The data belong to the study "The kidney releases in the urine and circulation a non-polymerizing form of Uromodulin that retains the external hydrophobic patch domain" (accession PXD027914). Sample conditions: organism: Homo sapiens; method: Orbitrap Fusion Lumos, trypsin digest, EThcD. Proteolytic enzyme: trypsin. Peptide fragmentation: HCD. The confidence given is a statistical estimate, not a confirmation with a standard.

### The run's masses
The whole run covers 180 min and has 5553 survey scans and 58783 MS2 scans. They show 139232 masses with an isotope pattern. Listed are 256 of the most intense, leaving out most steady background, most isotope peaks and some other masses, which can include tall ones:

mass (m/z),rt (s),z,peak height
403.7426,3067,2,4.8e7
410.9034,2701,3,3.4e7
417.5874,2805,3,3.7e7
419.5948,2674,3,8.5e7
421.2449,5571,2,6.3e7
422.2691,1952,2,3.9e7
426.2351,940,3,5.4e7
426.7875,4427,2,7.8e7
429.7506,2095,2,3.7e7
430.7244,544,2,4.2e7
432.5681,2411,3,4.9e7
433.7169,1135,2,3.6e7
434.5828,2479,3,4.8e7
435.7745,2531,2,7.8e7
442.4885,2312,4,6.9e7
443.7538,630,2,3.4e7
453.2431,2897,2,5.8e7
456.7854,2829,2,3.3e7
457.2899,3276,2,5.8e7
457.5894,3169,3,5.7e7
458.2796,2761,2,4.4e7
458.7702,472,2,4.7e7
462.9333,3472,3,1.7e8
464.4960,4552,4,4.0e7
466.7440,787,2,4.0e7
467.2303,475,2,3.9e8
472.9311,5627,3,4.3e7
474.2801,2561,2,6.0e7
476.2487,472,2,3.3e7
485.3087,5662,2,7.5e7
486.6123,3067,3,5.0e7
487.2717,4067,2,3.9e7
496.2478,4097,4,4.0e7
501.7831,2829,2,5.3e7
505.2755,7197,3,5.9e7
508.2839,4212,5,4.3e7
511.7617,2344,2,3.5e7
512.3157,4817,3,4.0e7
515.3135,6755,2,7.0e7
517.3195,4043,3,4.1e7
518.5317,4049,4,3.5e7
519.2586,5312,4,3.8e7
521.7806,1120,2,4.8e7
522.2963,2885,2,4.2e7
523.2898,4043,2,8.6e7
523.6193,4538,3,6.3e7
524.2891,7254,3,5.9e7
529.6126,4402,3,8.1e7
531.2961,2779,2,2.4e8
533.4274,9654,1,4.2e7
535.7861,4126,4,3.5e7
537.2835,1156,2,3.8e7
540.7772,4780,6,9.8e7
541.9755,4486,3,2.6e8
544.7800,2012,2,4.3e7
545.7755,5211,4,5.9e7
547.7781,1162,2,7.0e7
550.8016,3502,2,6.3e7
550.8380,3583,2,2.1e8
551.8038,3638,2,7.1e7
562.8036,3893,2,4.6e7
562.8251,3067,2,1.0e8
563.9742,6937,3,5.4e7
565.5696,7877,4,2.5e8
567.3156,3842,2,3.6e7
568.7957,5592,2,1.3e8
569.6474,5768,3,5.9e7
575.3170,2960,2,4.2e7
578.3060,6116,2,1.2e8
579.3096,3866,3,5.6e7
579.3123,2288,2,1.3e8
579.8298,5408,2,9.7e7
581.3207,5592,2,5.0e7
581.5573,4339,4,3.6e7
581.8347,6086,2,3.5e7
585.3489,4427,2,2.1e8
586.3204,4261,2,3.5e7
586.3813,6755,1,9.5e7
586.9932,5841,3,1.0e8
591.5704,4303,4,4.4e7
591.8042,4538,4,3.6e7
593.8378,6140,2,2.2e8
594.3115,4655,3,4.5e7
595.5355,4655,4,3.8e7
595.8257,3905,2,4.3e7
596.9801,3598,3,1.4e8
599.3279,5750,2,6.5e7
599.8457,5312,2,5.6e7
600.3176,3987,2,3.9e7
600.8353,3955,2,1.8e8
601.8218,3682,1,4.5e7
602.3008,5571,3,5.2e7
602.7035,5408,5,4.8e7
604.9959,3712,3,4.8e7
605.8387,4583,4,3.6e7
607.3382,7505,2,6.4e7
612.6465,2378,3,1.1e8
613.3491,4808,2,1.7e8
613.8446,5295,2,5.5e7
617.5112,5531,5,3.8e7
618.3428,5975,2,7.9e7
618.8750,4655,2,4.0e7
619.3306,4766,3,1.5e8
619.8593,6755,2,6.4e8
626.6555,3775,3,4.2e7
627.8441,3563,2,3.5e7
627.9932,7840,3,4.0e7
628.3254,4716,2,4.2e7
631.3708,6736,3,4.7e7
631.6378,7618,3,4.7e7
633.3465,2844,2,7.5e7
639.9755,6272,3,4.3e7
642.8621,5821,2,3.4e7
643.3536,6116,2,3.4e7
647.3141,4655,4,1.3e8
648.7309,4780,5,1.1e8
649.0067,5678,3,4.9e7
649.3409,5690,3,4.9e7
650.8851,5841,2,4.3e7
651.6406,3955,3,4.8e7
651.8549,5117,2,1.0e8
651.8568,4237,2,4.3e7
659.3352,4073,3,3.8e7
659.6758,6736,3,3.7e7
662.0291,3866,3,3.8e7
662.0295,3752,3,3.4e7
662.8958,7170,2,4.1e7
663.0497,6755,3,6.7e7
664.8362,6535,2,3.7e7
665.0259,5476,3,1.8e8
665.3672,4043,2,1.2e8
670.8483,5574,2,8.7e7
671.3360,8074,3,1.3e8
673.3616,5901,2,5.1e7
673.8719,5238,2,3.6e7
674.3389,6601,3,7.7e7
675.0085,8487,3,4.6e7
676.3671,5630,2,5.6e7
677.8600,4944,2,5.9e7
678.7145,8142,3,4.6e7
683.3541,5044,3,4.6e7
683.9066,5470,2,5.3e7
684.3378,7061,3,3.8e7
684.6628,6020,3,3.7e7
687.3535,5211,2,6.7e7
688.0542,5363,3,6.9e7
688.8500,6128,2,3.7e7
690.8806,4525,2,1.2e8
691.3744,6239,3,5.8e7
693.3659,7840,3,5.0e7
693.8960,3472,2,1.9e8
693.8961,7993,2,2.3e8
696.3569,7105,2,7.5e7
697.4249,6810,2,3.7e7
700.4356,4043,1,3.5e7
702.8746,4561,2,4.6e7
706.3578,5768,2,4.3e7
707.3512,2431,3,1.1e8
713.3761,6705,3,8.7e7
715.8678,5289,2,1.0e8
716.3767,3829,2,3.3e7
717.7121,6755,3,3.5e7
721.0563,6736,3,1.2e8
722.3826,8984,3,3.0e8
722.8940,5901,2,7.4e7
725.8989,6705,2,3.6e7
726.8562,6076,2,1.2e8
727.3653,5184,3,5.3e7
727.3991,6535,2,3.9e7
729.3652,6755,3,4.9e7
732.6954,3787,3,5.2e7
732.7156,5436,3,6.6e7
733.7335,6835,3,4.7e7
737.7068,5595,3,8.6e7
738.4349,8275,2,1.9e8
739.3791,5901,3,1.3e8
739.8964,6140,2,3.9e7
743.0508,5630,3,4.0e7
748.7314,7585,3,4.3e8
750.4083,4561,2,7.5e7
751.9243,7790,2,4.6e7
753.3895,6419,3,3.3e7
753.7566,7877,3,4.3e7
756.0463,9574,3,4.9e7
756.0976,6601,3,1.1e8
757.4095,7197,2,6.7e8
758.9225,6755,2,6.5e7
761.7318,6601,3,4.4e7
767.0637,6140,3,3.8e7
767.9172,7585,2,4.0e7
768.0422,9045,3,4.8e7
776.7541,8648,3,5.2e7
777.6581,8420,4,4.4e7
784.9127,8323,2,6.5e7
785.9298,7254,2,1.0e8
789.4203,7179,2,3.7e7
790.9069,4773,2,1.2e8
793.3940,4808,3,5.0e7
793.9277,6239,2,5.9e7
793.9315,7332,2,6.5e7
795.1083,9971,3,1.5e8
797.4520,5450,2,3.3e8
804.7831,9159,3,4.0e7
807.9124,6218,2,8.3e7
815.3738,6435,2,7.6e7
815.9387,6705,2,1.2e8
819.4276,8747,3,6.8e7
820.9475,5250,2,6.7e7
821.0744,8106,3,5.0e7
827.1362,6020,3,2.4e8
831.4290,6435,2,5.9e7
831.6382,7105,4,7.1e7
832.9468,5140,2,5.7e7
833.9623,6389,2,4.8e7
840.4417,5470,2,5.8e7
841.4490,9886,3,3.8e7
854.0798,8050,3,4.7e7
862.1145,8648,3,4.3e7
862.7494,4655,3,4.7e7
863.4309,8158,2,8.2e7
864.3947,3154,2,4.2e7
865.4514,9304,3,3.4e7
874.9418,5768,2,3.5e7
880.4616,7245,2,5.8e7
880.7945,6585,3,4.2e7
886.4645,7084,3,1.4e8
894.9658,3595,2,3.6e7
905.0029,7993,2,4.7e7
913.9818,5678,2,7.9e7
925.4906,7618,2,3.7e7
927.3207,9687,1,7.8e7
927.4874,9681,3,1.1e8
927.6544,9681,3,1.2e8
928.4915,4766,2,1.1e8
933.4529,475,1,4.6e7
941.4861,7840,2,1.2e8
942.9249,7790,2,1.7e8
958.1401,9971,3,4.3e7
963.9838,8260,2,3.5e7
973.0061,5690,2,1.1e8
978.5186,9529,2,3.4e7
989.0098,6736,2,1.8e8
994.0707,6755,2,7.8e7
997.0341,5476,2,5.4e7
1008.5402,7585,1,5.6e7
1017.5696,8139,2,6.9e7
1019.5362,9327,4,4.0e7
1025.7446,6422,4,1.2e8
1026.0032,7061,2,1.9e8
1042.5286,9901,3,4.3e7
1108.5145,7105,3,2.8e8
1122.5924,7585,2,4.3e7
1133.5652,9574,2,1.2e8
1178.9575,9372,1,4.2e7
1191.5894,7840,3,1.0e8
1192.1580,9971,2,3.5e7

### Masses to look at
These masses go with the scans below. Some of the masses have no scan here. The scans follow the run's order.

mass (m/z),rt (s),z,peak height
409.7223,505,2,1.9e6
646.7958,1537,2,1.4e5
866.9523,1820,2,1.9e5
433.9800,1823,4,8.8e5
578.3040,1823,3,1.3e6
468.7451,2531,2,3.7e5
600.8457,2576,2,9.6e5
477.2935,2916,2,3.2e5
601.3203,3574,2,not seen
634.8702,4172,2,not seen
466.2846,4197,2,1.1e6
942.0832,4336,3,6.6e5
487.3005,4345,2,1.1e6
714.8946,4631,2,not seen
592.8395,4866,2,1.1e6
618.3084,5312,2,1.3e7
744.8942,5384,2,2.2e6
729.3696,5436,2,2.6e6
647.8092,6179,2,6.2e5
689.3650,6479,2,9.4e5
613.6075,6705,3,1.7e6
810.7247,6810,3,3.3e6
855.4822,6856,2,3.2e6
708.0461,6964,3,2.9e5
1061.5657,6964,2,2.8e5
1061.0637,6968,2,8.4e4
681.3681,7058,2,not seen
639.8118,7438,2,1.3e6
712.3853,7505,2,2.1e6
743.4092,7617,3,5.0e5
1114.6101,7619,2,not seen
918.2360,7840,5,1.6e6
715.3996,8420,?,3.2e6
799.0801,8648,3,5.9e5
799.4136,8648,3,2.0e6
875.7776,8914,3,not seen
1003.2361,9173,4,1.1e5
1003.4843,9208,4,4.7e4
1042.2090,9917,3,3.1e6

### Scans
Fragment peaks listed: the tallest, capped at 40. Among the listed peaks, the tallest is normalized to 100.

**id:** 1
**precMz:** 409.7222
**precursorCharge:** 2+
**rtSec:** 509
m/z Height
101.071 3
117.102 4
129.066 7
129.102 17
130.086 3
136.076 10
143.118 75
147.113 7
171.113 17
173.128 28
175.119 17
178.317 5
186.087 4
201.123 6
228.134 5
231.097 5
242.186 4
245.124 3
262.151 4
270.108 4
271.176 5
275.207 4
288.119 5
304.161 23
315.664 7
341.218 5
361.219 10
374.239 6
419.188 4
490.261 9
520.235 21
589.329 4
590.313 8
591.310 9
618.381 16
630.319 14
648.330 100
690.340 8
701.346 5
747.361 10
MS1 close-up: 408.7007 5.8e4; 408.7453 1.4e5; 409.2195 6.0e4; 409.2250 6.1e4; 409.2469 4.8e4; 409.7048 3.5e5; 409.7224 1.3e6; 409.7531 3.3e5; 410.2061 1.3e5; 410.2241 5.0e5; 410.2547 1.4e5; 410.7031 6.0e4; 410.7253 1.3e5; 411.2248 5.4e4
Peaks accounted for:
a2 143.118
b2 171.113
y1 175.119
b3 228.134
int(TE) 231.097
y2-NH3 245.124
y2 262.151
int(GTE-H2O) 270.108
int(GTE) 288.119
y6-H2O^2 315.664
y3 361.219
y4 490.261
y5 591.310
y6-H2O 630.319
y6 648.330
Candidates:
1) AVGTEVSR [99%]

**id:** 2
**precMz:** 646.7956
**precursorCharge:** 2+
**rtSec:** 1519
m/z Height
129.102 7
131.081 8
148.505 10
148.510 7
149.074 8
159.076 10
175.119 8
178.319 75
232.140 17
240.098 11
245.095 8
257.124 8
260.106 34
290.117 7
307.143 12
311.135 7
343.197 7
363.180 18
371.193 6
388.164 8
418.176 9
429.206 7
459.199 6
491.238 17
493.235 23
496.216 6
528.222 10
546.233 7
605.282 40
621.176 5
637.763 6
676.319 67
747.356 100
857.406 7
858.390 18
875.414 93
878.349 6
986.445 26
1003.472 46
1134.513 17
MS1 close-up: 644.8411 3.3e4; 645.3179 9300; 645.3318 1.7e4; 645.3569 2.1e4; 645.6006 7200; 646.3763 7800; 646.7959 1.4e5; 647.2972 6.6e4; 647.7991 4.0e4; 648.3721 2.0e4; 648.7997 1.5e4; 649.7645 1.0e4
Peaks accounted for:
a2 131.081
b2 159.076
y1 175.119
y2 232.140
int(QQ) 257.124
int(MQ) 260.106
b3 290.117
y3 363.180
int(MQQ) 388.164
b4 418.176
int(AMQQ) 459.199
y4 491.238
b5-H2O 528.222
b5 546.233
y5 605.282
y6 676.319
y7 747.356
y8-NH3 858.390
y8 875.414
y9-NH3 986.445
y9 1003.472
y10 1134.513
Candidates:
1) SAMQQAANQMGR [99%]

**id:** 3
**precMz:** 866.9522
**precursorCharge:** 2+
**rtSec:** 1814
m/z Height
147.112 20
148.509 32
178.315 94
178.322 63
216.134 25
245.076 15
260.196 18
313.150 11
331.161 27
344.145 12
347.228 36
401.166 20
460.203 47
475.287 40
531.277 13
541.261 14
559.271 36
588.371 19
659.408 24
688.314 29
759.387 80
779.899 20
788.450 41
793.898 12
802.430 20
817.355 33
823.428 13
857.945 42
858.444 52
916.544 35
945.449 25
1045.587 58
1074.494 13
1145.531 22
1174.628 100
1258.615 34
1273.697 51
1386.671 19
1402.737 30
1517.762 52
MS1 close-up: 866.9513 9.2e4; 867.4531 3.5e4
Peaks accounted for:
y1 147.112
b2 216.134
int(DE) 245.076
y2 260.196
b3-H2O 313.150
b3 331.161
int(DEV) 344.145
y3 347.228
b4 460.203
y4 475.287
a5 531.277
b5-H2O 541.261
b5 559.271
y5 588.371
y6 659.408
b6 688.314
y13^2 759.387
y7 788.450
b14^2 793.898
b7 817.355
y14^2 823.428
parent-H2O^2 857.945
parent-NH3^2 858.444
y8 916.544
b8 945.449
y9 1045.587
b9 1074.494
b10 1145.531
y10 1174.628
b11 1258.615
y11 1273.697
b12 1386.671
y12 1402.737
y13 1517.762
Candidates:
1) SKDEVEEKEAIQSLK [99%]

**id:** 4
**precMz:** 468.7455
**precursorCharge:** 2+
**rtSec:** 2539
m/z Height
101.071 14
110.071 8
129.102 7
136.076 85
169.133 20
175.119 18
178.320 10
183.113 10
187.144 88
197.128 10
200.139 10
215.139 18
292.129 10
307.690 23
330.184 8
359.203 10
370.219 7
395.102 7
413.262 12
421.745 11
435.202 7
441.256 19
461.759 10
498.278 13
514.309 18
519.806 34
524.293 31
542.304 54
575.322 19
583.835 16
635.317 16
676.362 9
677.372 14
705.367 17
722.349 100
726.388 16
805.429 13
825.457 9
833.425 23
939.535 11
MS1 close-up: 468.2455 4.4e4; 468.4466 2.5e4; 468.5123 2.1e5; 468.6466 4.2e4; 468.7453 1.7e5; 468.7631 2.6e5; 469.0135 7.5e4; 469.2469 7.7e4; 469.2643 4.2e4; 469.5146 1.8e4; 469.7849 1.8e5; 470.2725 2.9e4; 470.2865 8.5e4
Peaks accounted for:
y1 175.119
a2 187.144
b2-H2O 197.128
b2 215.139
y3 435.202
y5 635.317
y6 722.349
Candidates:
1) TLSSLMER [95%]
Likely also present: RVGGATYQVPVEVRPSR [z=4] - y3 359.203, b4 370.219, b5 441.256, b6 542.304, b7 705.367, b8 833.425, y8 939.535

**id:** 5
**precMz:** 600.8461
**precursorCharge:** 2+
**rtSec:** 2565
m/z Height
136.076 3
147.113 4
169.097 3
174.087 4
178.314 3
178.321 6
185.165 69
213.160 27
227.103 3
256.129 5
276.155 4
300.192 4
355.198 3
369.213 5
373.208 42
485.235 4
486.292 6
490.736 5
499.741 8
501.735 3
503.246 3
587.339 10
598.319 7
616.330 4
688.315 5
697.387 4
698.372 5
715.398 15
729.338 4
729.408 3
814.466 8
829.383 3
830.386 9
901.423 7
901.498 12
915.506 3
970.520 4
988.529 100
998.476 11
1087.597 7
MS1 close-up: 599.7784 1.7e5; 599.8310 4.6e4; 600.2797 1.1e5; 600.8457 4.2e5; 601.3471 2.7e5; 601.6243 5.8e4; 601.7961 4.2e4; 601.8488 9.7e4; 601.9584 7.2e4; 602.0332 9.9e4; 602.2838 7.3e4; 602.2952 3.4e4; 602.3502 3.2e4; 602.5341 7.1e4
Peaks accounted for:
y1 147.113
a2 185.165
b2 213.160
int(PE) 227.103
y2 276.155
b3 300.192
y3-H2O 355.198
b4-H2O 369.213
y3 373.208
b5 486.292
y5 587.339
b7-H2O 697.387
b7-NH3 698.372
b7 715.398
y7 814.466
y8 901.498
y9-H2O 970.520
y9 988.529
y10 1087.597
Candidates:
1) LVSSVQTLPEK [99%]

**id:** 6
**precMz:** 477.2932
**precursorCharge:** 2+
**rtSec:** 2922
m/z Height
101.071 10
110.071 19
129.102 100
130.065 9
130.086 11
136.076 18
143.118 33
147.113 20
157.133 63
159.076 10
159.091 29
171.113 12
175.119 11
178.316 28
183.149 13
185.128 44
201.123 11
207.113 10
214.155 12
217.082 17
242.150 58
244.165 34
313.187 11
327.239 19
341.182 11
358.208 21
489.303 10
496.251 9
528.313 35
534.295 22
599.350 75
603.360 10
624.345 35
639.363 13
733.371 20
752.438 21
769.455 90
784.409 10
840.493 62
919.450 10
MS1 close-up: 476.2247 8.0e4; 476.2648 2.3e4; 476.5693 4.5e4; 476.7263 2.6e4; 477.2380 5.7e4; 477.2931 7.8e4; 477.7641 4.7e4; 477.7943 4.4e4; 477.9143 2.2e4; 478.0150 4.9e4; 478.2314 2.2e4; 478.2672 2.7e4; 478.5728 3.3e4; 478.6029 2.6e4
Peaks accounted for:
y1-H2O 129.102
y1-NH3 130.086
int(GI-CO) 143.118
y1 147.113
a2 157.133
int(GI) 171.113
b2 185.128
a3 214.155
b3 242.150
y2 244.165
int(AGIA) 313.187
y3-NH3 341.182
y3 358.208
y5 528.313
y6 599.350
y8 769.455
y9 840.493
Candidates:
1) IAGIAGINPK [99%]

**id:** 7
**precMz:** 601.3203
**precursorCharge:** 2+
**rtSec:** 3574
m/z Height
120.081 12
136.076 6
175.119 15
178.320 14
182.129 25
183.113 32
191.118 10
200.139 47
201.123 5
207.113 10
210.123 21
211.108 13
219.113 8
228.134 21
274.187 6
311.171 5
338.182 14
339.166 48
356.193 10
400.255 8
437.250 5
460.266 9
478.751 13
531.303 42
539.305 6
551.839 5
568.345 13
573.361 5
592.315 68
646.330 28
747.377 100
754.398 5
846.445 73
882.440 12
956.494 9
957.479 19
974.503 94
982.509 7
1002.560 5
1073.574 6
Peaks accounted for:
y1 175.119
int(VT-H2O) 183.113
a2 200.139
int(VT) 201.123
b2-H2O 210.123
b2-NH3 211.108
b2 228.134
y2 274.187
b3-H2O 338.182
b3-NH3 339.166
b3 356.193
b4-H2O 437.250
y3 460.266
y8-H2O^2 478.751
y4 531.303
parent-H2O^2 592.315
y5 646.330
y6 747.377
y7 846.445
y8-H2O 956.494
y8-NH3 957.479
y8 974.503
y9 1073.574
Candidates:
1) QVQVTDAWVR [99%]

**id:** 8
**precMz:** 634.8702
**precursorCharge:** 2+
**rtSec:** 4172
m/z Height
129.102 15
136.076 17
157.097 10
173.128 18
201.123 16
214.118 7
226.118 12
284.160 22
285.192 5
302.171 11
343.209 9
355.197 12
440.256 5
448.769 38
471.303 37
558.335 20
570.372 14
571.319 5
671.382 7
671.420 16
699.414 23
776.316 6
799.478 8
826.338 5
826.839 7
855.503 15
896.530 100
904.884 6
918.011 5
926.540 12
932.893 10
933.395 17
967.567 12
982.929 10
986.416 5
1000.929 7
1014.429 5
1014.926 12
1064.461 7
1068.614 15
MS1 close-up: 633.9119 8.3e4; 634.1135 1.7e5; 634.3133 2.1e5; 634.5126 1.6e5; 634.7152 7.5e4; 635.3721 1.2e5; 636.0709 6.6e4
Peaks accounted for:
a2 173.128
b2 201.123
int(AAA) 214.118
int(PQ) 226.118
b3-H2O 284.160
b3 302.171
b4-H2O 355.197
y9-NH3^2 440.256
y9^2 448.769
y6 558.335
y7 671.420
y8 799.478
y9 896.530
y10 967.567
y11 1068.614
Candidates:
1) SLTAPQLGAAAIR [99%]

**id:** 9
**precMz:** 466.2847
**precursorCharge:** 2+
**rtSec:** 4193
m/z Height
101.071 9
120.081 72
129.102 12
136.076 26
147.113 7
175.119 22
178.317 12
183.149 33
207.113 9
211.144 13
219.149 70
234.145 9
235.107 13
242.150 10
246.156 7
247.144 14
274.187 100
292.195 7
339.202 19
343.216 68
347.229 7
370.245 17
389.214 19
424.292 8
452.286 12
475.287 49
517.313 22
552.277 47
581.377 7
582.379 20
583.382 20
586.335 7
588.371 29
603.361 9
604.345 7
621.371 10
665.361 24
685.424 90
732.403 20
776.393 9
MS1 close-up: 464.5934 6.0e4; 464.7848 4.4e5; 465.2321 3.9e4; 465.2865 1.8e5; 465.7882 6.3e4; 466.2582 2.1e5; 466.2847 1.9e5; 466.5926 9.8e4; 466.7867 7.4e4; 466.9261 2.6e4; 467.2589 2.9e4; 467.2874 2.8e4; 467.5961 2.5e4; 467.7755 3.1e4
Peaks accounted for:
imm F 120.081
y1-H2O 129.102
y1 147.113
int(PI-CO) 183.149
int(PI) 211.144
a2 219.149
y2 234.145
int(IGA) 242.150
b2 247.144
int(PIGA) 339.202
y7^2 343.216
y3 347.229
int(PIGAL) 452.286
y5 475.287
y6 588.371
y7 685.424
Candidates:
1) VFPIGALSK [99%]

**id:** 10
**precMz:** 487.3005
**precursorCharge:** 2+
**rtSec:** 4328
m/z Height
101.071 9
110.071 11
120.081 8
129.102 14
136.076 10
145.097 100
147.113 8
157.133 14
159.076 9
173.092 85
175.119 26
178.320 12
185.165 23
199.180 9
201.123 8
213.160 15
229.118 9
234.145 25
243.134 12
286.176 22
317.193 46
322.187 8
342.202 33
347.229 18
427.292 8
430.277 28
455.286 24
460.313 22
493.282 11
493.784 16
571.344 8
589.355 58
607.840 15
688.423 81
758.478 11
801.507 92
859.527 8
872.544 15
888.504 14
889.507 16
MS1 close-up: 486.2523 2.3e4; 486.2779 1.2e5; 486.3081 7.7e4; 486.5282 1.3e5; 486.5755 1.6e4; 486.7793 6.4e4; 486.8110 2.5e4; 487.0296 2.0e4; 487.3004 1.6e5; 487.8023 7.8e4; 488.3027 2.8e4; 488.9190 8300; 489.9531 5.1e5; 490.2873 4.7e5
Peaks accounted for:
y1-H2O 129.102
a2 145.097
y1 147.113
b2 173.092
int(LV-CO) 185.165
int(IS) 201.123
int(LV) 213.160
int(VE) 229.118
y2 234.145
int(EL) 243.134
b3 286.176
int(LVE) 342.202
y3 347.229
int(LVEL) 455.286
y4 460.313
y5-H2O 571.344
y5 589.355
y6 688.423
y7 801.507
y8 872.544
Candidates:
1) TALVELISK [99%]
Likely also present: LAHLRPAEPIDADLIAAR [z=4] - y1 175.119, y3 317.193, b3 322.187, y4 430.277, b8 888.504

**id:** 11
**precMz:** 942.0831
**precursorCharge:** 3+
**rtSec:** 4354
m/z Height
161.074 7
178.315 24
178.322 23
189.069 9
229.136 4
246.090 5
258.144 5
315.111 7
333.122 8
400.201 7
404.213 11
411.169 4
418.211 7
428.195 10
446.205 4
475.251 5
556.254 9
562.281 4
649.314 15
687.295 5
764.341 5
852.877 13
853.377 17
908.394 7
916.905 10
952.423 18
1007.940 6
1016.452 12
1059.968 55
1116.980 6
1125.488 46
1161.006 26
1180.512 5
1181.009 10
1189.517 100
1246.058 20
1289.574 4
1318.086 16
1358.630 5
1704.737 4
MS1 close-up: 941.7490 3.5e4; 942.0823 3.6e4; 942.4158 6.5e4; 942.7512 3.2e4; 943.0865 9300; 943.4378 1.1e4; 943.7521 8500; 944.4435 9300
Peaks accounted for:
a2 161.074
b2 189.069
b3 246.090
y2-H2O 258.144
b4-H2O 315.111
b4 333.122
y4 404.213
a5 418.211
b5-H2O 428.195
b5 446.205
y5 475.251
b7-H2O 556.254
y6 562.281
y7 649.314
b8-H2O 687.295
y8 764.341
y16^2 852.877
y16^2 M+1 853.377
y17-NH3^2 908.394
y17^2 916.905
y18^2 952.423
y19-NH3^2 1007.940
y19^2 1016.452
y20^2 1059.968
y21-NH3^2 1116.980
y21^2 1125.488
y22^2 1161.006
y23-H2O^2 1180.512
y23-NH3^2 1181.009
y23^2 1189.517
y24^2 1246.058
y25^2 1289.574
y26^2 1318.086
y12 1358.630
y16 1704.737
Candidates:
1) GMGSLGAMSQAQGSSDRYFQDSSAGAEK at M+1 [99%]

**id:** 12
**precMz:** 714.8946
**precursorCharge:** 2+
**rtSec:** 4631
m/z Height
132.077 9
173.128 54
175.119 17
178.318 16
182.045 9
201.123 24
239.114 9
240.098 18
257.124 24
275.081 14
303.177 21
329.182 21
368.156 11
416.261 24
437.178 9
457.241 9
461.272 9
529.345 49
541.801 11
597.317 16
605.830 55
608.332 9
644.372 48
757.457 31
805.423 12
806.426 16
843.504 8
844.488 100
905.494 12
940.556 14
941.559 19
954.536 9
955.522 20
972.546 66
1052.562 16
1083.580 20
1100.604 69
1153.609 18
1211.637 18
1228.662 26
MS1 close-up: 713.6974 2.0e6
Peaks accounted for:
a2 173.128
y1 175.119
b2 201.123
int(QQ) 257.124
y2 303.177
b3 329.182
y3 416.261
b4 457.241
y4 529.345
y9-H2O^2 541.801
y10-H2O^2 605.830
y5 644.372
y6 757.457
y7 844.488
y8-H2O 954.536
y8-NH3 955.522
y8 972.546
y9-NH3 1083.580
y9 1100.604
y10-NH3 1211.637
y10 1228.662
Candidates:
1) SIQQQSLDLLQR [99%]

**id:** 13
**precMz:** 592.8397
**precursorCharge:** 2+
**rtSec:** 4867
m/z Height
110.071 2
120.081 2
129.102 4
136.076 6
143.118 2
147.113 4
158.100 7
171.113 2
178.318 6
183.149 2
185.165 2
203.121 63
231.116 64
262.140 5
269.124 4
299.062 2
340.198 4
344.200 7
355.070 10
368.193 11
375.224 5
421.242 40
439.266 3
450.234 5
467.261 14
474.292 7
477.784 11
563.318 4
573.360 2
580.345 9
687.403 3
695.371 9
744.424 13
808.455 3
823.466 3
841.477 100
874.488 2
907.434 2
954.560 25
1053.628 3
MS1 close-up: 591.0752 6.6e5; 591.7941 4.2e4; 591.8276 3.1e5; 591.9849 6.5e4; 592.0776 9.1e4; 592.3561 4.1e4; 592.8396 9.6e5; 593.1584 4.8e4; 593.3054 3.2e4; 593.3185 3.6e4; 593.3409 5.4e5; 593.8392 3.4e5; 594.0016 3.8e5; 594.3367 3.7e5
Peaks accounted for:
y1-H2O 129.102
y1 147.113
a2 203.121
b2 231.116
y2 262.140
int(PGN) 269.124
b3 344.200
int(PGNV) 368.193
y3 375.224
y8^2 421.242
int(PGNVV) 467.261
y4 474.292
y9^2 477.784
y5 573.360
int(PGNVVI) 580.345
y6 687.403
y7 744.424
y8-H2O 823.466
y8 841.477
y9 954.560
y10 1053.628
Candidates:
1) MVLPGNVVIDK [99%]

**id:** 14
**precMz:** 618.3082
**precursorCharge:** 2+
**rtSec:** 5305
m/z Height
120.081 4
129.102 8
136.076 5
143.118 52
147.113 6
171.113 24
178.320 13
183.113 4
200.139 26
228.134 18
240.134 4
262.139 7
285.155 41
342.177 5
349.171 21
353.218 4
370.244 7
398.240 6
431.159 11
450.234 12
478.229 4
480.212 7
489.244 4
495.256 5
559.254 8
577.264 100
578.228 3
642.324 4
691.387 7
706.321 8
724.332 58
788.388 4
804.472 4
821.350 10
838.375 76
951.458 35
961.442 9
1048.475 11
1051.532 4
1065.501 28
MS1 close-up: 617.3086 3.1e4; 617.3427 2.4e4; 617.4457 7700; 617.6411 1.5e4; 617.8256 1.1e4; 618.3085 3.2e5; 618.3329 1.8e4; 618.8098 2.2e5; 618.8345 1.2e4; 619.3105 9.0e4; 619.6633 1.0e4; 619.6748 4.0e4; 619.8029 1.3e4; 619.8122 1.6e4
Peaks accounted for:
imm F 120.081
y1-H2O 129.102
a2 143.118
y1 147.113
b2 171.113
int(LN-CO) 200.139
int(LN) 228.134
y2 262.139
b3 285.155
int(NLN) 342.177
y3 349.171
a4 370.244
b4 398.240
int(PMSD) 431.159
y4 480.212
int(NLNF) 489.244
b5-NH3 495.256
y5-H2O 559.254
y5 577.264
b6-NH3 642.324
y6-H2O 706.321
y6 724.332
y7-NH3 821.350
y7 838.375
y8 951.458
y9-NH3 1048.475
y9 1065.501
Candidates:
1) GLNLNFPMSDK [99%]

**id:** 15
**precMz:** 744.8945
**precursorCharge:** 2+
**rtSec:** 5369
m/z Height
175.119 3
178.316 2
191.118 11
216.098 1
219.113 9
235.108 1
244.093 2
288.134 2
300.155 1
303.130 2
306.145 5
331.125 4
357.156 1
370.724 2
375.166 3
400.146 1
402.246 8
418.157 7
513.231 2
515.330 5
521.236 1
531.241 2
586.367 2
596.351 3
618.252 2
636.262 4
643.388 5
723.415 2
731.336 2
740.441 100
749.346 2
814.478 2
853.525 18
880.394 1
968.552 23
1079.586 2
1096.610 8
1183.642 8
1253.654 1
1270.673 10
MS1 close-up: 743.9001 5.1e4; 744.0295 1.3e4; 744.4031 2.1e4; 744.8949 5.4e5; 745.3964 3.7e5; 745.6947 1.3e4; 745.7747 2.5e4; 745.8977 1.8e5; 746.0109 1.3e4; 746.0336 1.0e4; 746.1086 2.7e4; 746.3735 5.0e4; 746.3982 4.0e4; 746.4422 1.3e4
Peaks accounted for:
y1 175.119
a2 191.118
int(SQ) 216.098
b2 219.113
int(FS) 235.108
int(QD) 244.093
b3-H2O 288.134
int(SSQ) 303.130
b3 306.145
int(SQD) 331.125
y8^2 370.724
b4-H2O 375.166
y4 402.246
int(SSQD) 418.157
y5 515.330
b5 521.236
y6 586.367
b6-H2O 618.252
b6 636.262
y7 643.388
y8-NH3 723.415
b7-H2O 731.336
y8 740.441
b7 749.346
y9 853.525
y10 968.552
y11-NH3 1079.586
y11 1096.610
y12 1183.642
y13-NH3 1253.654
y13 1270.673
Candidates:
1) AFSSQDLPGAIGGIR [99%]

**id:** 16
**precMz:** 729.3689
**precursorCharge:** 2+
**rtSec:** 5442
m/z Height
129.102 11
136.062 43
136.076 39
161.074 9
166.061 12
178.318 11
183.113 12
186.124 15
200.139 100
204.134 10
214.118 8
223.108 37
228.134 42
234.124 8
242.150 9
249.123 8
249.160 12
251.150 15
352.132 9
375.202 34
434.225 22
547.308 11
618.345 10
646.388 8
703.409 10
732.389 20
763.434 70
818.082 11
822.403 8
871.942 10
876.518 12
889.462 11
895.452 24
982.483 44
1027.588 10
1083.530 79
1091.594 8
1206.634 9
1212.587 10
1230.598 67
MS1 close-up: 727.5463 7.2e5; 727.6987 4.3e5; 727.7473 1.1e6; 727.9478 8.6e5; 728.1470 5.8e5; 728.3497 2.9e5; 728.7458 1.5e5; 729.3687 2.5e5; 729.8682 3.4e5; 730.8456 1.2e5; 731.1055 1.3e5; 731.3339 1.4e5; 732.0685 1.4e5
Peaks accounted for:
y1-H2O 129.102
imm Y 136.076
y2-H2O 186.124
a2 200.139
y2 204.134
b2 228.134
int(FT) 249.123
b3 375.202
y4 434.225
y5 547.308
y6 618.345
y7 732.389
y8 895.452
y9 982.483
y10 1083.530
y11-H2O 1212.587
y11 1230.598
Candidates:
1) NLFTSYNALTEGK [99%]
Likely also present: GMYLLEEDTKEAAHHVQLM[Oxidation]GSGTILR [z=4] - b3 352.132, y6 646.388, y7 703.409, y10 1091.594

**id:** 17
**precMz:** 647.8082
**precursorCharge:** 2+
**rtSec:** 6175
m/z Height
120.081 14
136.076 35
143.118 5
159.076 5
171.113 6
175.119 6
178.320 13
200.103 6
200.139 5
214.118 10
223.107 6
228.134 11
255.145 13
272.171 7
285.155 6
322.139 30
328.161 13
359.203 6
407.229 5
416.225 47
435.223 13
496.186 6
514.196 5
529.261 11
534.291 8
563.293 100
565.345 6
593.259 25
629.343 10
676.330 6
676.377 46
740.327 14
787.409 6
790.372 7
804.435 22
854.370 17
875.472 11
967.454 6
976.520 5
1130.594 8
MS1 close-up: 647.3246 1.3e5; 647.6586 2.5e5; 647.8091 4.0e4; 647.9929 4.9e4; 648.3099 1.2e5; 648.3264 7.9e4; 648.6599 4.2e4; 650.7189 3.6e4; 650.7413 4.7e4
Peaks accounted for:
imm F 120.081
b2 214.118
b3 328.161
y5-CH4SO 529.261
y5 593.259
y6-CH4SO 676.330
y6 740.327
y7-CH4SO 790.372
y7 854.370
y8 967.454
Candidates:
1) [Carbamyl]-GLNLNFPM[Oxidation]SDK [85%]

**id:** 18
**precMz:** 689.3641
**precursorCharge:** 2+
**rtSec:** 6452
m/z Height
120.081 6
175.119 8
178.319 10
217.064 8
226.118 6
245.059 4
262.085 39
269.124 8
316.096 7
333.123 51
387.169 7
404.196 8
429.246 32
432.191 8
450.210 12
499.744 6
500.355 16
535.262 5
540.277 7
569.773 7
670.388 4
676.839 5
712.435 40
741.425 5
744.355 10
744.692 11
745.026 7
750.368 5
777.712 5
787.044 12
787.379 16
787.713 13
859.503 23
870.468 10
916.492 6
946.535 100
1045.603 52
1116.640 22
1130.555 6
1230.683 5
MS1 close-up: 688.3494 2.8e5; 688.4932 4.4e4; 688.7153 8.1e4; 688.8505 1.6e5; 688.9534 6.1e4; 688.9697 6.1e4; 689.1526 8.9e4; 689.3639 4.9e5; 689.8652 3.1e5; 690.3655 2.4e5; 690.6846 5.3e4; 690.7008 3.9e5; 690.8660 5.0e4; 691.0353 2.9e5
Peaks accounted for:
imm F 120.081
y1 175.119
b2-NH3 245.059
b2 262.085
b3-CH4SO 269.124
b3-NH3 316.096
b3 333.123
a4 404.196
b4 432.191
y4 500.355
y6 712.435
y7 859.503
y8 946.535
y9 1045.603
y10 1116.640
y11 1230.683
Candidates:
1) M[Oxidation]NAVSFPDILVR [99%]

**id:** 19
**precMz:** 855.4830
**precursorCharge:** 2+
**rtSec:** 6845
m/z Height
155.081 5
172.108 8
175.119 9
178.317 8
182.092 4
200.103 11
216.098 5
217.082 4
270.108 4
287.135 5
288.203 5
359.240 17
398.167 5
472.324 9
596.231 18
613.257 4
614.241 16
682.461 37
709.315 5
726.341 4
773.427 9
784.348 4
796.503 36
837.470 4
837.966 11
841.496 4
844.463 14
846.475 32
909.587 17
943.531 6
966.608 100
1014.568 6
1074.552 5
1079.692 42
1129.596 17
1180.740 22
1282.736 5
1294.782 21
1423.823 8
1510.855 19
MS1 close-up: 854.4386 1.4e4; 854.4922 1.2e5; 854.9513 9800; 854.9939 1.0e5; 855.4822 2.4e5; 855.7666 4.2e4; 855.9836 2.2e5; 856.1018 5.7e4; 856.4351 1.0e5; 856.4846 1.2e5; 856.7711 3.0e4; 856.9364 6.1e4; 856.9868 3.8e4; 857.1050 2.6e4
Peaks accounted for:
a2 172.108
y1 175.119
b2-H2O 182.092
b2 200.103
int(NT) 216.098
int(SE) 217.082
b3-NH3 270.108
b3 287.135
y2 288.203
y3 359.240
b4-H2O 398.167
y4 472.324
b6-H2O 613.257
b6-NH3 614.241
y6 682.461
b7-H2O 726.341
b8-NH3 784.348
y7 796.503
parent-H2O^2 846.475
y8 909.587
y9 966.608
y10 1079.692
y11 1180.740
y12 1294.782
y13 1423.823
y14 1510.855
Candidates:
1) QASENTLGLNPIIALR [99%]
Likely also present: ADDPALDAVAGSVGGALGR [z=2] - y9 773.427, y10 844.463, y11 943.531, y12 1014.568, y13 1129.596

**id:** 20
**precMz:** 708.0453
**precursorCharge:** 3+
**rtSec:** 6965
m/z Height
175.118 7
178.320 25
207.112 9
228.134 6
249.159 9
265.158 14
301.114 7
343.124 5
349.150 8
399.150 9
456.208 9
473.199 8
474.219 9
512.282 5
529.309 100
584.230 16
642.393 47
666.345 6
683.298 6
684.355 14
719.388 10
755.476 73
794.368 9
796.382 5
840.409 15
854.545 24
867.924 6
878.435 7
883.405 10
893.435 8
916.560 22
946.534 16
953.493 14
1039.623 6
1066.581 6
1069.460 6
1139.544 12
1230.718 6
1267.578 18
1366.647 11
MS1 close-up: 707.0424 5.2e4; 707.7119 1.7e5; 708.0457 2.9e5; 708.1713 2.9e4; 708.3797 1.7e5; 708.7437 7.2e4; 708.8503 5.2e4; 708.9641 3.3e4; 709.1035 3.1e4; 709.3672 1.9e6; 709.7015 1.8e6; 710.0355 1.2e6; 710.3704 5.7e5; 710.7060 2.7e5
Peaks accounted for:
y1 175.118
int(QV) 228.134
y5^2 265.158
int(DGQ) 301.114
int(PDAD) 399.150
b5-H2O 456.208
b5 474.219
y5-NH3 512.282
y5 529.309
int(PDADGQ) 584.230
y6 642.393
b7-H2O 666.345
b7 684.355
y14^2 719.388
y7 755.476
y8 854.545
y10 1039.623
b13 1267.578
b14 1366.647
Candidates:
1) SGLSEPLPDADGQVILPSAVR at M+1 [90%]

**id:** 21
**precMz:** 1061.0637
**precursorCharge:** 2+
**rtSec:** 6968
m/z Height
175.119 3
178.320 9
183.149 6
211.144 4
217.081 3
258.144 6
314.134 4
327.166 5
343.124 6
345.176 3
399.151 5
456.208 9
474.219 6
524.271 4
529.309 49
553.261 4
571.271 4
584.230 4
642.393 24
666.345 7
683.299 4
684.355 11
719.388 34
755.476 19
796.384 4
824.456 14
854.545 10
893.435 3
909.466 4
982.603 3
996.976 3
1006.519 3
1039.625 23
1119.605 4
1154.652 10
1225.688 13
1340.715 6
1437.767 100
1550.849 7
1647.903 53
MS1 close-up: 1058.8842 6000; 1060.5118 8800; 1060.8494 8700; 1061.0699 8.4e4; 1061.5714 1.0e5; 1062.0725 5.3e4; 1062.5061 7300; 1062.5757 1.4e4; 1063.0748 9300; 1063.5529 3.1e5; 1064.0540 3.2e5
Peaks accounted for:
y1 175.119
int(PL-CO) 183.149
int(PL) 211.144
int(SE) 217.081
b3 258.144
int(SEP) 314.134
b4-H2O 327.166
b4 345.176
int(PDAD) 399.151
b5-H2O 456.208
b5 474.219
y5 529.309
b6-H2O 553.261
b6 571.271
int(PDADGQ) 584.230
y6 642.393
b7-H2O 666.345
b7 684.355
y14^2 719.388
y7 755.476
y16^2 824.456
y8 854.545
y9 982.603
y10 1039.625
y11 1154.652
y12 1225.688
y13 1340.715
y14 1437.767
y15 1550.849
y16 1647.903
Candidates:
1) SGLSEPLPDADGQVILPSAVR [99%]

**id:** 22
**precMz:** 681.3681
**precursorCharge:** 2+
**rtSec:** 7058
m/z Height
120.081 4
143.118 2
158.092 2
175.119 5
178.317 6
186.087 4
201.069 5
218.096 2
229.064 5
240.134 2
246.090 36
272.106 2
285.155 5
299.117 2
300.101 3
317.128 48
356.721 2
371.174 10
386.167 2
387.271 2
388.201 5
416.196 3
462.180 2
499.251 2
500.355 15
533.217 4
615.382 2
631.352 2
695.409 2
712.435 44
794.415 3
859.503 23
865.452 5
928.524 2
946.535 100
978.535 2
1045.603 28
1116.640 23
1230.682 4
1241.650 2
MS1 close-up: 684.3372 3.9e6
Compared with scan 18, the neutral mass is about 15.99 Da lighter. The peaks in common include scan 18's y1, y4, y6, y7, y8, y9, y10 and y11. Shifted by that mass: scan 18's b2 to 246.090, b3 to 317.128, b4 to 416.196.
Peaks accounted for:
imm F 120.081
y1-NH3 158.092
y1 175.119
int(NA) 186.087
a2 218.096
b2-NH3 229.064
b2 246.090
int(NAV) 285.155
b3-H2O 299.117
b3-NH3 300.101
b3 317.128
y6^2 356.721
y3 387.271
a4 388.201
b4 416.196
y4 500.355
y5 615.382
y6-NH3 695.409
y6 712.435
y7 859.503
y8-H2O 928.524
y8 946.535
y9 1045.603
y10 1116.640
y11 1230.682
Candidates:
1) MNAVSFPDILVR [99%]

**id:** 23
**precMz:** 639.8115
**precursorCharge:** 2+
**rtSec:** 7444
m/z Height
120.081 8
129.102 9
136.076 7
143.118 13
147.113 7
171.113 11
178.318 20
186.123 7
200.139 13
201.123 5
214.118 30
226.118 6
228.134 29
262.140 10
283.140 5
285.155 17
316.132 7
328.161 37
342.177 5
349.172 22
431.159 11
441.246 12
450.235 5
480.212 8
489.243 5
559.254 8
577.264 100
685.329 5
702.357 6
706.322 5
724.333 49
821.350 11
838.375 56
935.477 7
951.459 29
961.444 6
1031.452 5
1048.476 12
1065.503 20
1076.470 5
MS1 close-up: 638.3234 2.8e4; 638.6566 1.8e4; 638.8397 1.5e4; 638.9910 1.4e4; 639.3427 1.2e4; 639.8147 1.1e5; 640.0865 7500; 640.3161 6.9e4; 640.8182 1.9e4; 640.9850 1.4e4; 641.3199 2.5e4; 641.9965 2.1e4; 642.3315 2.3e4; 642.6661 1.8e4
Compared with scan 17, the neutral mass is about 15.99 Da lighter. Shared peaks include scan 17's b2 and b3. Shifted by that mass: that scan's y5 to 577.264, y6 to 724.333, y7 to 838.375, y8 to 951.459.
Peaks accounted for:
imm F 120.081
y1-H2O 129.102
y1 147.113
a2 186.123
int(LN-CO) 200.139
b2 214.118
int(LN) 228.134
y2 262.140
int(PMS) 316.132
b3 328.161
int(NLN) 342.177
y3 349.172
int(PMSD) 431.159
b4 441.246
y4 480.212
int(NLNF) 489.243
y5-H2O 559.254
y5 577.264
b6-NH3 685.329
b6 702.357
y6-H2O 706.322
y6 724.333
y7-NH3 821.350
y7 838.375
y8 951.459
y9-NH3 1048.476
y9 1065.503
Candidates:
1) [Carbamyl]-GLNLNFPMSDK [85%]

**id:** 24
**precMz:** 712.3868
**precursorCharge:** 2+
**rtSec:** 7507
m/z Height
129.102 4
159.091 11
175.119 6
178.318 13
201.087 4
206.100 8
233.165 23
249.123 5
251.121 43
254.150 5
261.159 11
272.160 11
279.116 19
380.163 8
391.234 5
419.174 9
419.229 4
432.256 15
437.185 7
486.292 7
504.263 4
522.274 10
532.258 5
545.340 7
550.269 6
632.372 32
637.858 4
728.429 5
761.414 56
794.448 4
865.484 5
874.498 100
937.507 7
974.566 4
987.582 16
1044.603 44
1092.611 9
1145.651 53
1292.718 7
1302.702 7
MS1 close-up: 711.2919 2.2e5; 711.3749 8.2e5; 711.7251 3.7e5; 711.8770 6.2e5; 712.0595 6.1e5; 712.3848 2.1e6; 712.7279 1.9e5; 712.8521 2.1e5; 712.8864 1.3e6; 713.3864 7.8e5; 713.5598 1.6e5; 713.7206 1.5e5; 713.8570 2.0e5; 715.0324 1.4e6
Peaks accounted for:
y1 175.119
int(FT) 249.123
a2 251.121
int(TGI-H2O) 254.150
int(TGI) 272.160
b2 279.116
b3 380.163
b4-H2O 419.174
int(FTGI) 419.229
y4 432.256
b4 437.185
a5 522.274
b5-H2O 532.258
y5 545.340
b5 550.269
y6 632.372
y12-H2O^2 637.858
y7 761.414
y8 874.498
y9 987.582
y10 1044.603
y11 1145.651
y12 1292.718
Candidates:
1) MFTGIIESIGSIR [99%]

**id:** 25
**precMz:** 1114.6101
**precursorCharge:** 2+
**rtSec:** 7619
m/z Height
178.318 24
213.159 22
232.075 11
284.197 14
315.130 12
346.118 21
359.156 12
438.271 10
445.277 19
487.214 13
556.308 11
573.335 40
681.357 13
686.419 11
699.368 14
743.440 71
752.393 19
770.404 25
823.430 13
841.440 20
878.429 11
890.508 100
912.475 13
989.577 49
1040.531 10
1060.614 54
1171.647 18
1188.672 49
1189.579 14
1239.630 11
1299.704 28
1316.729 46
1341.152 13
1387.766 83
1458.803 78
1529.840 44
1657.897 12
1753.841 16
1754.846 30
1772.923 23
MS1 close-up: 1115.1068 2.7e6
Peaks accounted for:
b2 213.159
b3 284.197
int(ADQ) 315.130
int(ATAD) 359.156
b5-H2O 438.271
y4 445.277
y5-NH3 556.308
y5 573.335
b7-H2O 681.357
y6 686.419
b7 699.368
y7 743.440
b8-H2O 752.393
b8 770.404
b9-H2O 823.430
b9 841.440
y8 890.508
b10 912.475
y9 989.577
b11 1040.531
y10 1060.614
y11-NH3 1171.647
y11 1188.672
b13 1239.630
y12-NH3 1299.704
y12 1316.729
y13 1387.766
y14 1458.803
y15 1529.840
y16 1657.897
y17 1772.923
Candidates:
1) VLATADQAAAQQAVFGIQNALK [99%]

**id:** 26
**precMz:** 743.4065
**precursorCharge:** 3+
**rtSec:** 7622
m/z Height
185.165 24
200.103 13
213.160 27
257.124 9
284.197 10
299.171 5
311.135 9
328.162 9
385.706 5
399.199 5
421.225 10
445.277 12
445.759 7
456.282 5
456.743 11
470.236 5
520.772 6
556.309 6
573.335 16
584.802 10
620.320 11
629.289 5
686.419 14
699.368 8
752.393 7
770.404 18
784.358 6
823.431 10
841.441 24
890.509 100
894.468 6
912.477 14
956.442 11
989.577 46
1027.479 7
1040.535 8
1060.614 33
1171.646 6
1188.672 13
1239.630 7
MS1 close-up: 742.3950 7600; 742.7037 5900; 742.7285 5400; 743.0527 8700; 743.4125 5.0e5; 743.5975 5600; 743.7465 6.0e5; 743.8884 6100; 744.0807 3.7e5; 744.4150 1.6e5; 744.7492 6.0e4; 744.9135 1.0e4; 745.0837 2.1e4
The same neutral mass as scan 25, at another charge and at about the same time. Shared peaks include scan 25's b13, y4, y5, y6, y8, y9, y10 and y11.
Peaks accounted for:
a2 185.165
int(QA) 200.103
b2 213.160
int(QQ) 257.124
b3 284.197
int(QAV) 299.171
int(AQQ) 328.162
int(AAQQ) 399.199
y4 445.277
y8^2 445.759
b5 456.282
y5-NH3 556.309
y5 573.335
y6 686.419
b7 699.368
b8-H2O 752.393
b8 770.404
b9-H2O 823.431
b9 841.441
y8 890.509
b10-H2O 894.468
b10 912.477
y9 989.577
b11 1040.535
y10 1060.614
y11-NH3 1171.646
y11 1188.672
b13 1239.630
Candidates:
1) VLATADQAAAQQAVFGIQNALK [99%]

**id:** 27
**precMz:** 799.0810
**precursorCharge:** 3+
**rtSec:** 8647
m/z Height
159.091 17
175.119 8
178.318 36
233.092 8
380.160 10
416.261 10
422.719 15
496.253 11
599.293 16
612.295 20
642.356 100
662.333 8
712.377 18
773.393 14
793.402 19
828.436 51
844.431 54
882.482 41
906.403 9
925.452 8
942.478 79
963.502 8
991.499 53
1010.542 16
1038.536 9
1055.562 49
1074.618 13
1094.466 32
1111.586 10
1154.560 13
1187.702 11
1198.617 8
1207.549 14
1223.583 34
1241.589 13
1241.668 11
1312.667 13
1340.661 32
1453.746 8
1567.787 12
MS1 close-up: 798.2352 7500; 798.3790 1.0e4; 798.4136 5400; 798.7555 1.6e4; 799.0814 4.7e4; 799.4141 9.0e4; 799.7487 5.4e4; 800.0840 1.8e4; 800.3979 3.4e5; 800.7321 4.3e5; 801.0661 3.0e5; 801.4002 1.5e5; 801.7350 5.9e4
Peaks accounted for:
imm W 159.091
y1 175.119
y4 416.261
b7^2 422.719
b8^2 496.253
b10-H2O^2 612.295
y6 642.356
b6 773.393
parent-NH3^3 793.402
y7 828.436
b7 844.431
y8-NH3 925.452
y8 942.478
a8 963.502
b8 991.499
y9-NH3 1038.536
y9 1055.562
b9 1154.560
b10-H2O 1223.583
b10 1241.589
y11 1241.668
a11 1312.667
b11 1340.661
b12 1453.746
b13 1567.787
Candidates:
1) RPEYINAFYSVINWPEVAAR [99%]

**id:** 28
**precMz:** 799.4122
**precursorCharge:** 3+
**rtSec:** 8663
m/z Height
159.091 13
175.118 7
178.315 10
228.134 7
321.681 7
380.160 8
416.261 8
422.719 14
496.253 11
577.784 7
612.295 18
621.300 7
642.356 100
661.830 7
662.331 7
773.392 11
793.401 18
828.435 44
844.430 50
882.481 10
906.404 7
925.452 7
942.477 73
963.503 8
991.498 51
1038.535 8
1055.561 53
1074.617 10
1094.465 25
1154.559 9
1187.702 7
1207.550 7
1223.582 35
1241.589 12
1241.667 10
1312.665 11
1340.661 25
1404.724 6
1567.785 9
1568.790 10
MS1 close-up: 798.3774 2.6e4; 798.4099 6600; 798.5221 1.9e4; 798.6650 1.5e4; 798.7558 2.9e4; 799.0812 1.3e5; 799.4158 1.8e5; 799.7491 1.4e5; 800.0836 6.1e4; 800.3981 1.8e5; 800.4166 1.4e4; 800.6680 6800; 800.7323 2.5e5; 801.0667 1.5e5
Peaks accounted for:
imm W 159.091
y1 175.118
int(IN) 228.134
y6^2 321.681
y4 416.261
b7^2 422.719
b8^2 496.253
b9^2 577.784
b10-H2O^2 612.295
b10^2 621.300
y6 642.356
b11-H2O^2 661.830
b11-H2O^2 M+1 662.331
b6 773.392
parent-NH3^3 793.401
y7 828.435
b7 844.430
y8-NH3 925.452
y8 942.477
a8 963.503
b8 991.498
y9-NH3 1038.535
y9 1055.561
b9 1154.559
b10-H2O 1223.582
b10 1241.589
y11 1241.667
a11 1312.665
b11 1340.661
y12 1404.724
b13 1567.785
b13 M+1 1568.790
Candidates:
1) RPEYINAFYSVINWPEVAAR at M+1 [99%]

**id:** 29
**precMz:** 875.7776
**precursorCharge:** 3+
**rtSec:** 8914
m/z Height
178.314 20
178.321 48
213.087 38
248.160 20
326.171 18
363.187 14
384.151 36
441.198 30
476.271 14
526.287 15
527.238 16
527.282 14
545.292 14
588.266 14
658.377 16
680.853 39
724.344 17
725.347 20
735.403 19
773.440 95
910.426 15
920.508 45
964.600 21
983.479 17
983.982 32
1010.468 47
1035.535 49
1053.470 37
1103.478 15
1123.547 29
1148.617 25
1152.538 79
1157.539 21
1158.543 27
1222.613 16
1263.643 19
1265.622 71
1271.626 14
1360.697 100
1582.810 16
Peaks accounted for:
int(PD) 213.087
y2 248.160
int(LPD) 326.171
y3 363.187
int(PDID) 441.198
y4 476.271
int(PSIID) 526.287
b10^2 527.238
int(PDIDF) 588.266
y6-H2O 658.377
y12^2 680.853
y7 773.440
y8 920.508
b19-NH3^2 1010.468
y9 1035.535
b10 1053.470
b21-NH3^2 1123.547
y10 1148.617
b11 1152.538
y11 1263.643
b12 1265.622
y12 1360.697
Candidates:
1) [Carbamyl]-VSGQSTQHQGVLPDIDFPSIIDTK [20%]
2) [Carbamyl]-VSGQSTQHQGVLPDIDFPSILDTK [10%]
I/L variants: identical fragment masses.

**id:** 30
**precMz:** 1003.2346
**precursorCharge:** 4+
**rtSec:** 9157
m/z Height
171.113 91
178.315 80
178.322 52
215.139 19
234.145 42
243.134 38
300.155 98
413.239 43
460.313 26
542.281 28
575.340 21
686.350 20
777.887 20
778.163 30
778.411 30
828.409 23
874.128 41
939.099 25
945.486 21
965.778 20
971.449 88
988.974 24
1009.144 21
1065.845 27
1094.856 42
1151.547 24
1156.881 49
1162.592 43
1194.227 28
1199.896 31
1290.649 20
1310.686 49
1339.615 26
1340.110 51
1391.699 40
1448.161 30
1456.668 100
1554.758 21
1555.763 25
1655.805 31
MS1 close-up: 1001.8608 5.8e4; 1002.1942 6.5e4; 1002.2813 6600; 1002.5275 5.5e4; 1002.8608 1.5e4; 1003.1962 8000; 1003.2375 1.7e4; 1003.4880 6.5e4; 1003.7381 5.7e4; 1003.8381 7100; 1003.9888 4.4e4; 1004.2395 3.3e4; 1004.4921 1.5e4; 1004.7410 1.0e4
Peaks accounted for:
b2 171.113
int(LE-CO) 215.139
y2 234.145
int(LE) 243.134
b3 300.155
b4 413.239
y4 460.313
b5 542.281
y5 575.340
y13^2 777.887
y14^2 828.409
y23^3 939.099
y24^3 971.449
y17^2 988.974
y25^3 1009.144
y27^3 1065.845
y28^3 1094.856
y29^3 1156.881
y10 1162.592
y30^3 1199.896
y11 1290.649
y22^2 1339.615
y22^2 M+1 1340.110
y12 1391.699
y24-NH3^2 1448.161
y24^2 1456.668
y13 1554.758
y13 M+1 1555.763
y14 1655.805
Candidates:
1) GLELEWSGLLPHNFNYYASYTYTQSEQKDDLLSK [70%]
2) GLELEWSGLLPNHFNYYASYTYTQSEQKDDLLSK [25%]
The fragments do not clearly separate these candidates.

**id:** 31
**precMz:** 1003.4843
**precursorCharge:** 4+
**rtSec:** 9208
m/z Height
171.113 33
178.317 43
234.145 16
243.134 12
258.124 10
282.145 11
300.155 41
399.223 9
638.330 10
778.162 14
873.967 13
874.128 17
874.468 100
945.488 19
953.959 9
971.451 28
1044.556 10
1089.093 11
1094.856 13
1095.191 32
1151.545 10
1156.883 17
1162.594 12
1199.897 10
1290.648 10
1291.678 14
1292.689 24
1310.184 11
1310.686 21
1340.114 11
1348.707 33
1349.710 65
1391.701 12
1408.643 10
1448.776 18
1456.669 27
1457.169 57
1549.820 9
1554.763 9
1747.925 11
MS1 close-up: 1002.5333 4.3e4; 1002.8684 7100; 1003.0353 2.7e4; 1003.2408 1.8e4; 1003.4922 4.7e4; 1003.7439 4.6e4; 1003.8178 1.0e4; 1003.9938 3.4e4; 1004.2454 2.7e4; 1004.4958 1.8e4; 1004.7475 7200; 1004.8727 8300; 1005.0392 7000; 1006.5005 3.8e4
Peaks accounted for:
b2 171.113
y2 234.145
b3-H2O 282.145
b3 300.155
y24^3 971.451
y28^3 1094.856
y28^3 M+1 1095.191
y29^3 1156.883
y10 1162.594
y30^3 1199.897
y11 1290.648
y12 1391.701
y24^2 1456.669
y24^2 M+1 1457.169
y13 1554.763
Candidates:
1) GLELEWSGLLPHNFNYYASYTYTQSEQKDDLLSK at M+1 [60%]
2) GLELEWSGLLPHN[Deamidated]FNYYASYTYTQSEQKDDLLSK [15%]
3) GLELEWSGLLPHNFN[Deamidated]YYASYTYTQSEQKDDLLSK [15%]
Deamidation and a 13C precursor both add about 1 Da.

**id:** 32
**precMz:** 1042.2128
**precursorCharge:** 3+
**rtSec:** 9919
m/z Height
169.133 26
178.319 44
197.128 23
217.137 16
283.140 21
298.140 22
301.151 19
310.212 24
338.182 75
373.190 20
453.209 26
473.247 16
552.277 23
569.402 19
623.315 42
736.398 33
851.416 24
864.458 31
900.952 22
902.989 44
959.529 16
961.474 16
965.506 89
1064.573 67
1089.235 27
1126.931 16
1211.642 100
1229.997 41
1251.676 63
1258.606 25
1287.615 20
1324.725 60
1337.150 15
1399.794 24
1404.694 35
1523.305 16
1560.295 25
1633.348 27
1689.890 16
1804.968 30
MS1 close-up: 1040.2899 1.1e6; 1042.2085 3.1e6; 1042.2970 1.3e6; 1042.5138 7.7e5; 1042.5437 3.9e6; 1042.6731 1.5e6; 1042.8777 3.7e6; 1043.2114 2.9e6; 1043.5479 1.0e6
Peaks accounted for:
a2 217.137
int(PEA) 298.140
y2 338.182
b3 373.190
y3 453.209
y4 552.277
y5 623.315
y6 736.398
b16^2 851.416
y7 864.458
b17^2 900.952
y8 965.506
y9 1064.573
y10 1211.642
y11 1324.725
b13 1404.694
Candidates:
1) MIQAPILHVNGDDPEAVLFVTQLAVDYR [90%]

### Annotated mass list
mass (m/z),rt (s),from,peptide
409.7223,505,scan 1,AVGTEVSR
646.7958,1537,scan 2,SAMQQAANQMGR
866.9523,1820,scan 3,SKDEVEEKEAIQSLK
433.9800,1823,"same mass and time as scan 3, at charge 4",SKDEVEEKEAIQSLK
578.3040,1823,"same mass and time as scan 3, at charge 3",SKDEVEEKEAIQSLK
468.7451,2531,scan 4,TLSSLMER
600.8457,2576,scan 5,LVSSVQTLPEK
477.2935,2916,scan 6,IAGIAGINPK
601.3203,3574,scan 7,QVQVTDAWVR
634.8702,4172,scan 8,SLTAPQLGAAAIR
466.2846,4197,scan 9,VFPIGALSK
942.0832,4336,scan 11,GMGSLGAMSQAQGSSDRYFQDSSAGAEK at M+1
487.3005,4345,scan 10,TALVELISK
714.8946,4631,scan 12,SIQQQSLDLLQR
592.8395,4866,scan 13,MVLPGNVVIDK
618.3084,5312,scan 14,GLNLNFPMSDK
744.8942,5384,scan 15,AFSSQDLPGAIGGIR
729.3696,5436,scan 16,NLFTSYNALTEGK
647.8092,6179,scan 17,[Carbamyl]-GLNLNFPM[Oxidation]SDK
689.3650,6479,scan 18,M[Oxidation]NAVSFPDILVR
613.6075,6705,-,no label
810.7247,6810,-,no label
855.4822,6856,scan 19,QASENTLGLNPIIALR
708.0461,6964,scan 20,SGLSEPLPDADGQVILPSAVR at M+1
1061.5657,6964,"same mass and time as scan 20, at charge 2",SGLSEPLPDADGQVILPSAVR at M+1
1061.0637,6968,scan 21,SGLSEPLPDADGQVILPSAVR
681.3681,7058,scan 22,MNAVSFPDILVR
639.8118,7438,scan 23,[Carbamyl]-GLNLNFPMSDK
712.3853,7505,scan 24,MFTGIIESIGSIR
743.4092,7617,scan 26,VLATADQAAAQQAVFGIQNALK
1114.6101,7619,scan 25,VLATADQAAAQQAVFGIQNALK
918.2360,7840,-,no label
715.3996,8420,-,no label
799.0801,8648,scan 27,RPEYINAFYSVINWPEVAAR
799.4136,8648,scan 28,RPEYINAFYSVINWPEVAAR at M+1
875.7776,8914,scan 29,[Carbamyl]-VSGQSTQHQGVLPDIDFPSIIDTK (only a guess)
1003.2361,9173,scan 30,GLELEWSGLLPHNFNYYASYTYTQSEQKDDLLSK (uncertain)
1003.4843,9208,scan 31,GLELEWSGLLPHNFNYYASYTYTQSEQKDDLLSK at M+1 (uncertain)
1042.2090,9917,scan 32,MIQAPILHVNGDDPEAVLFVTQLAVDYR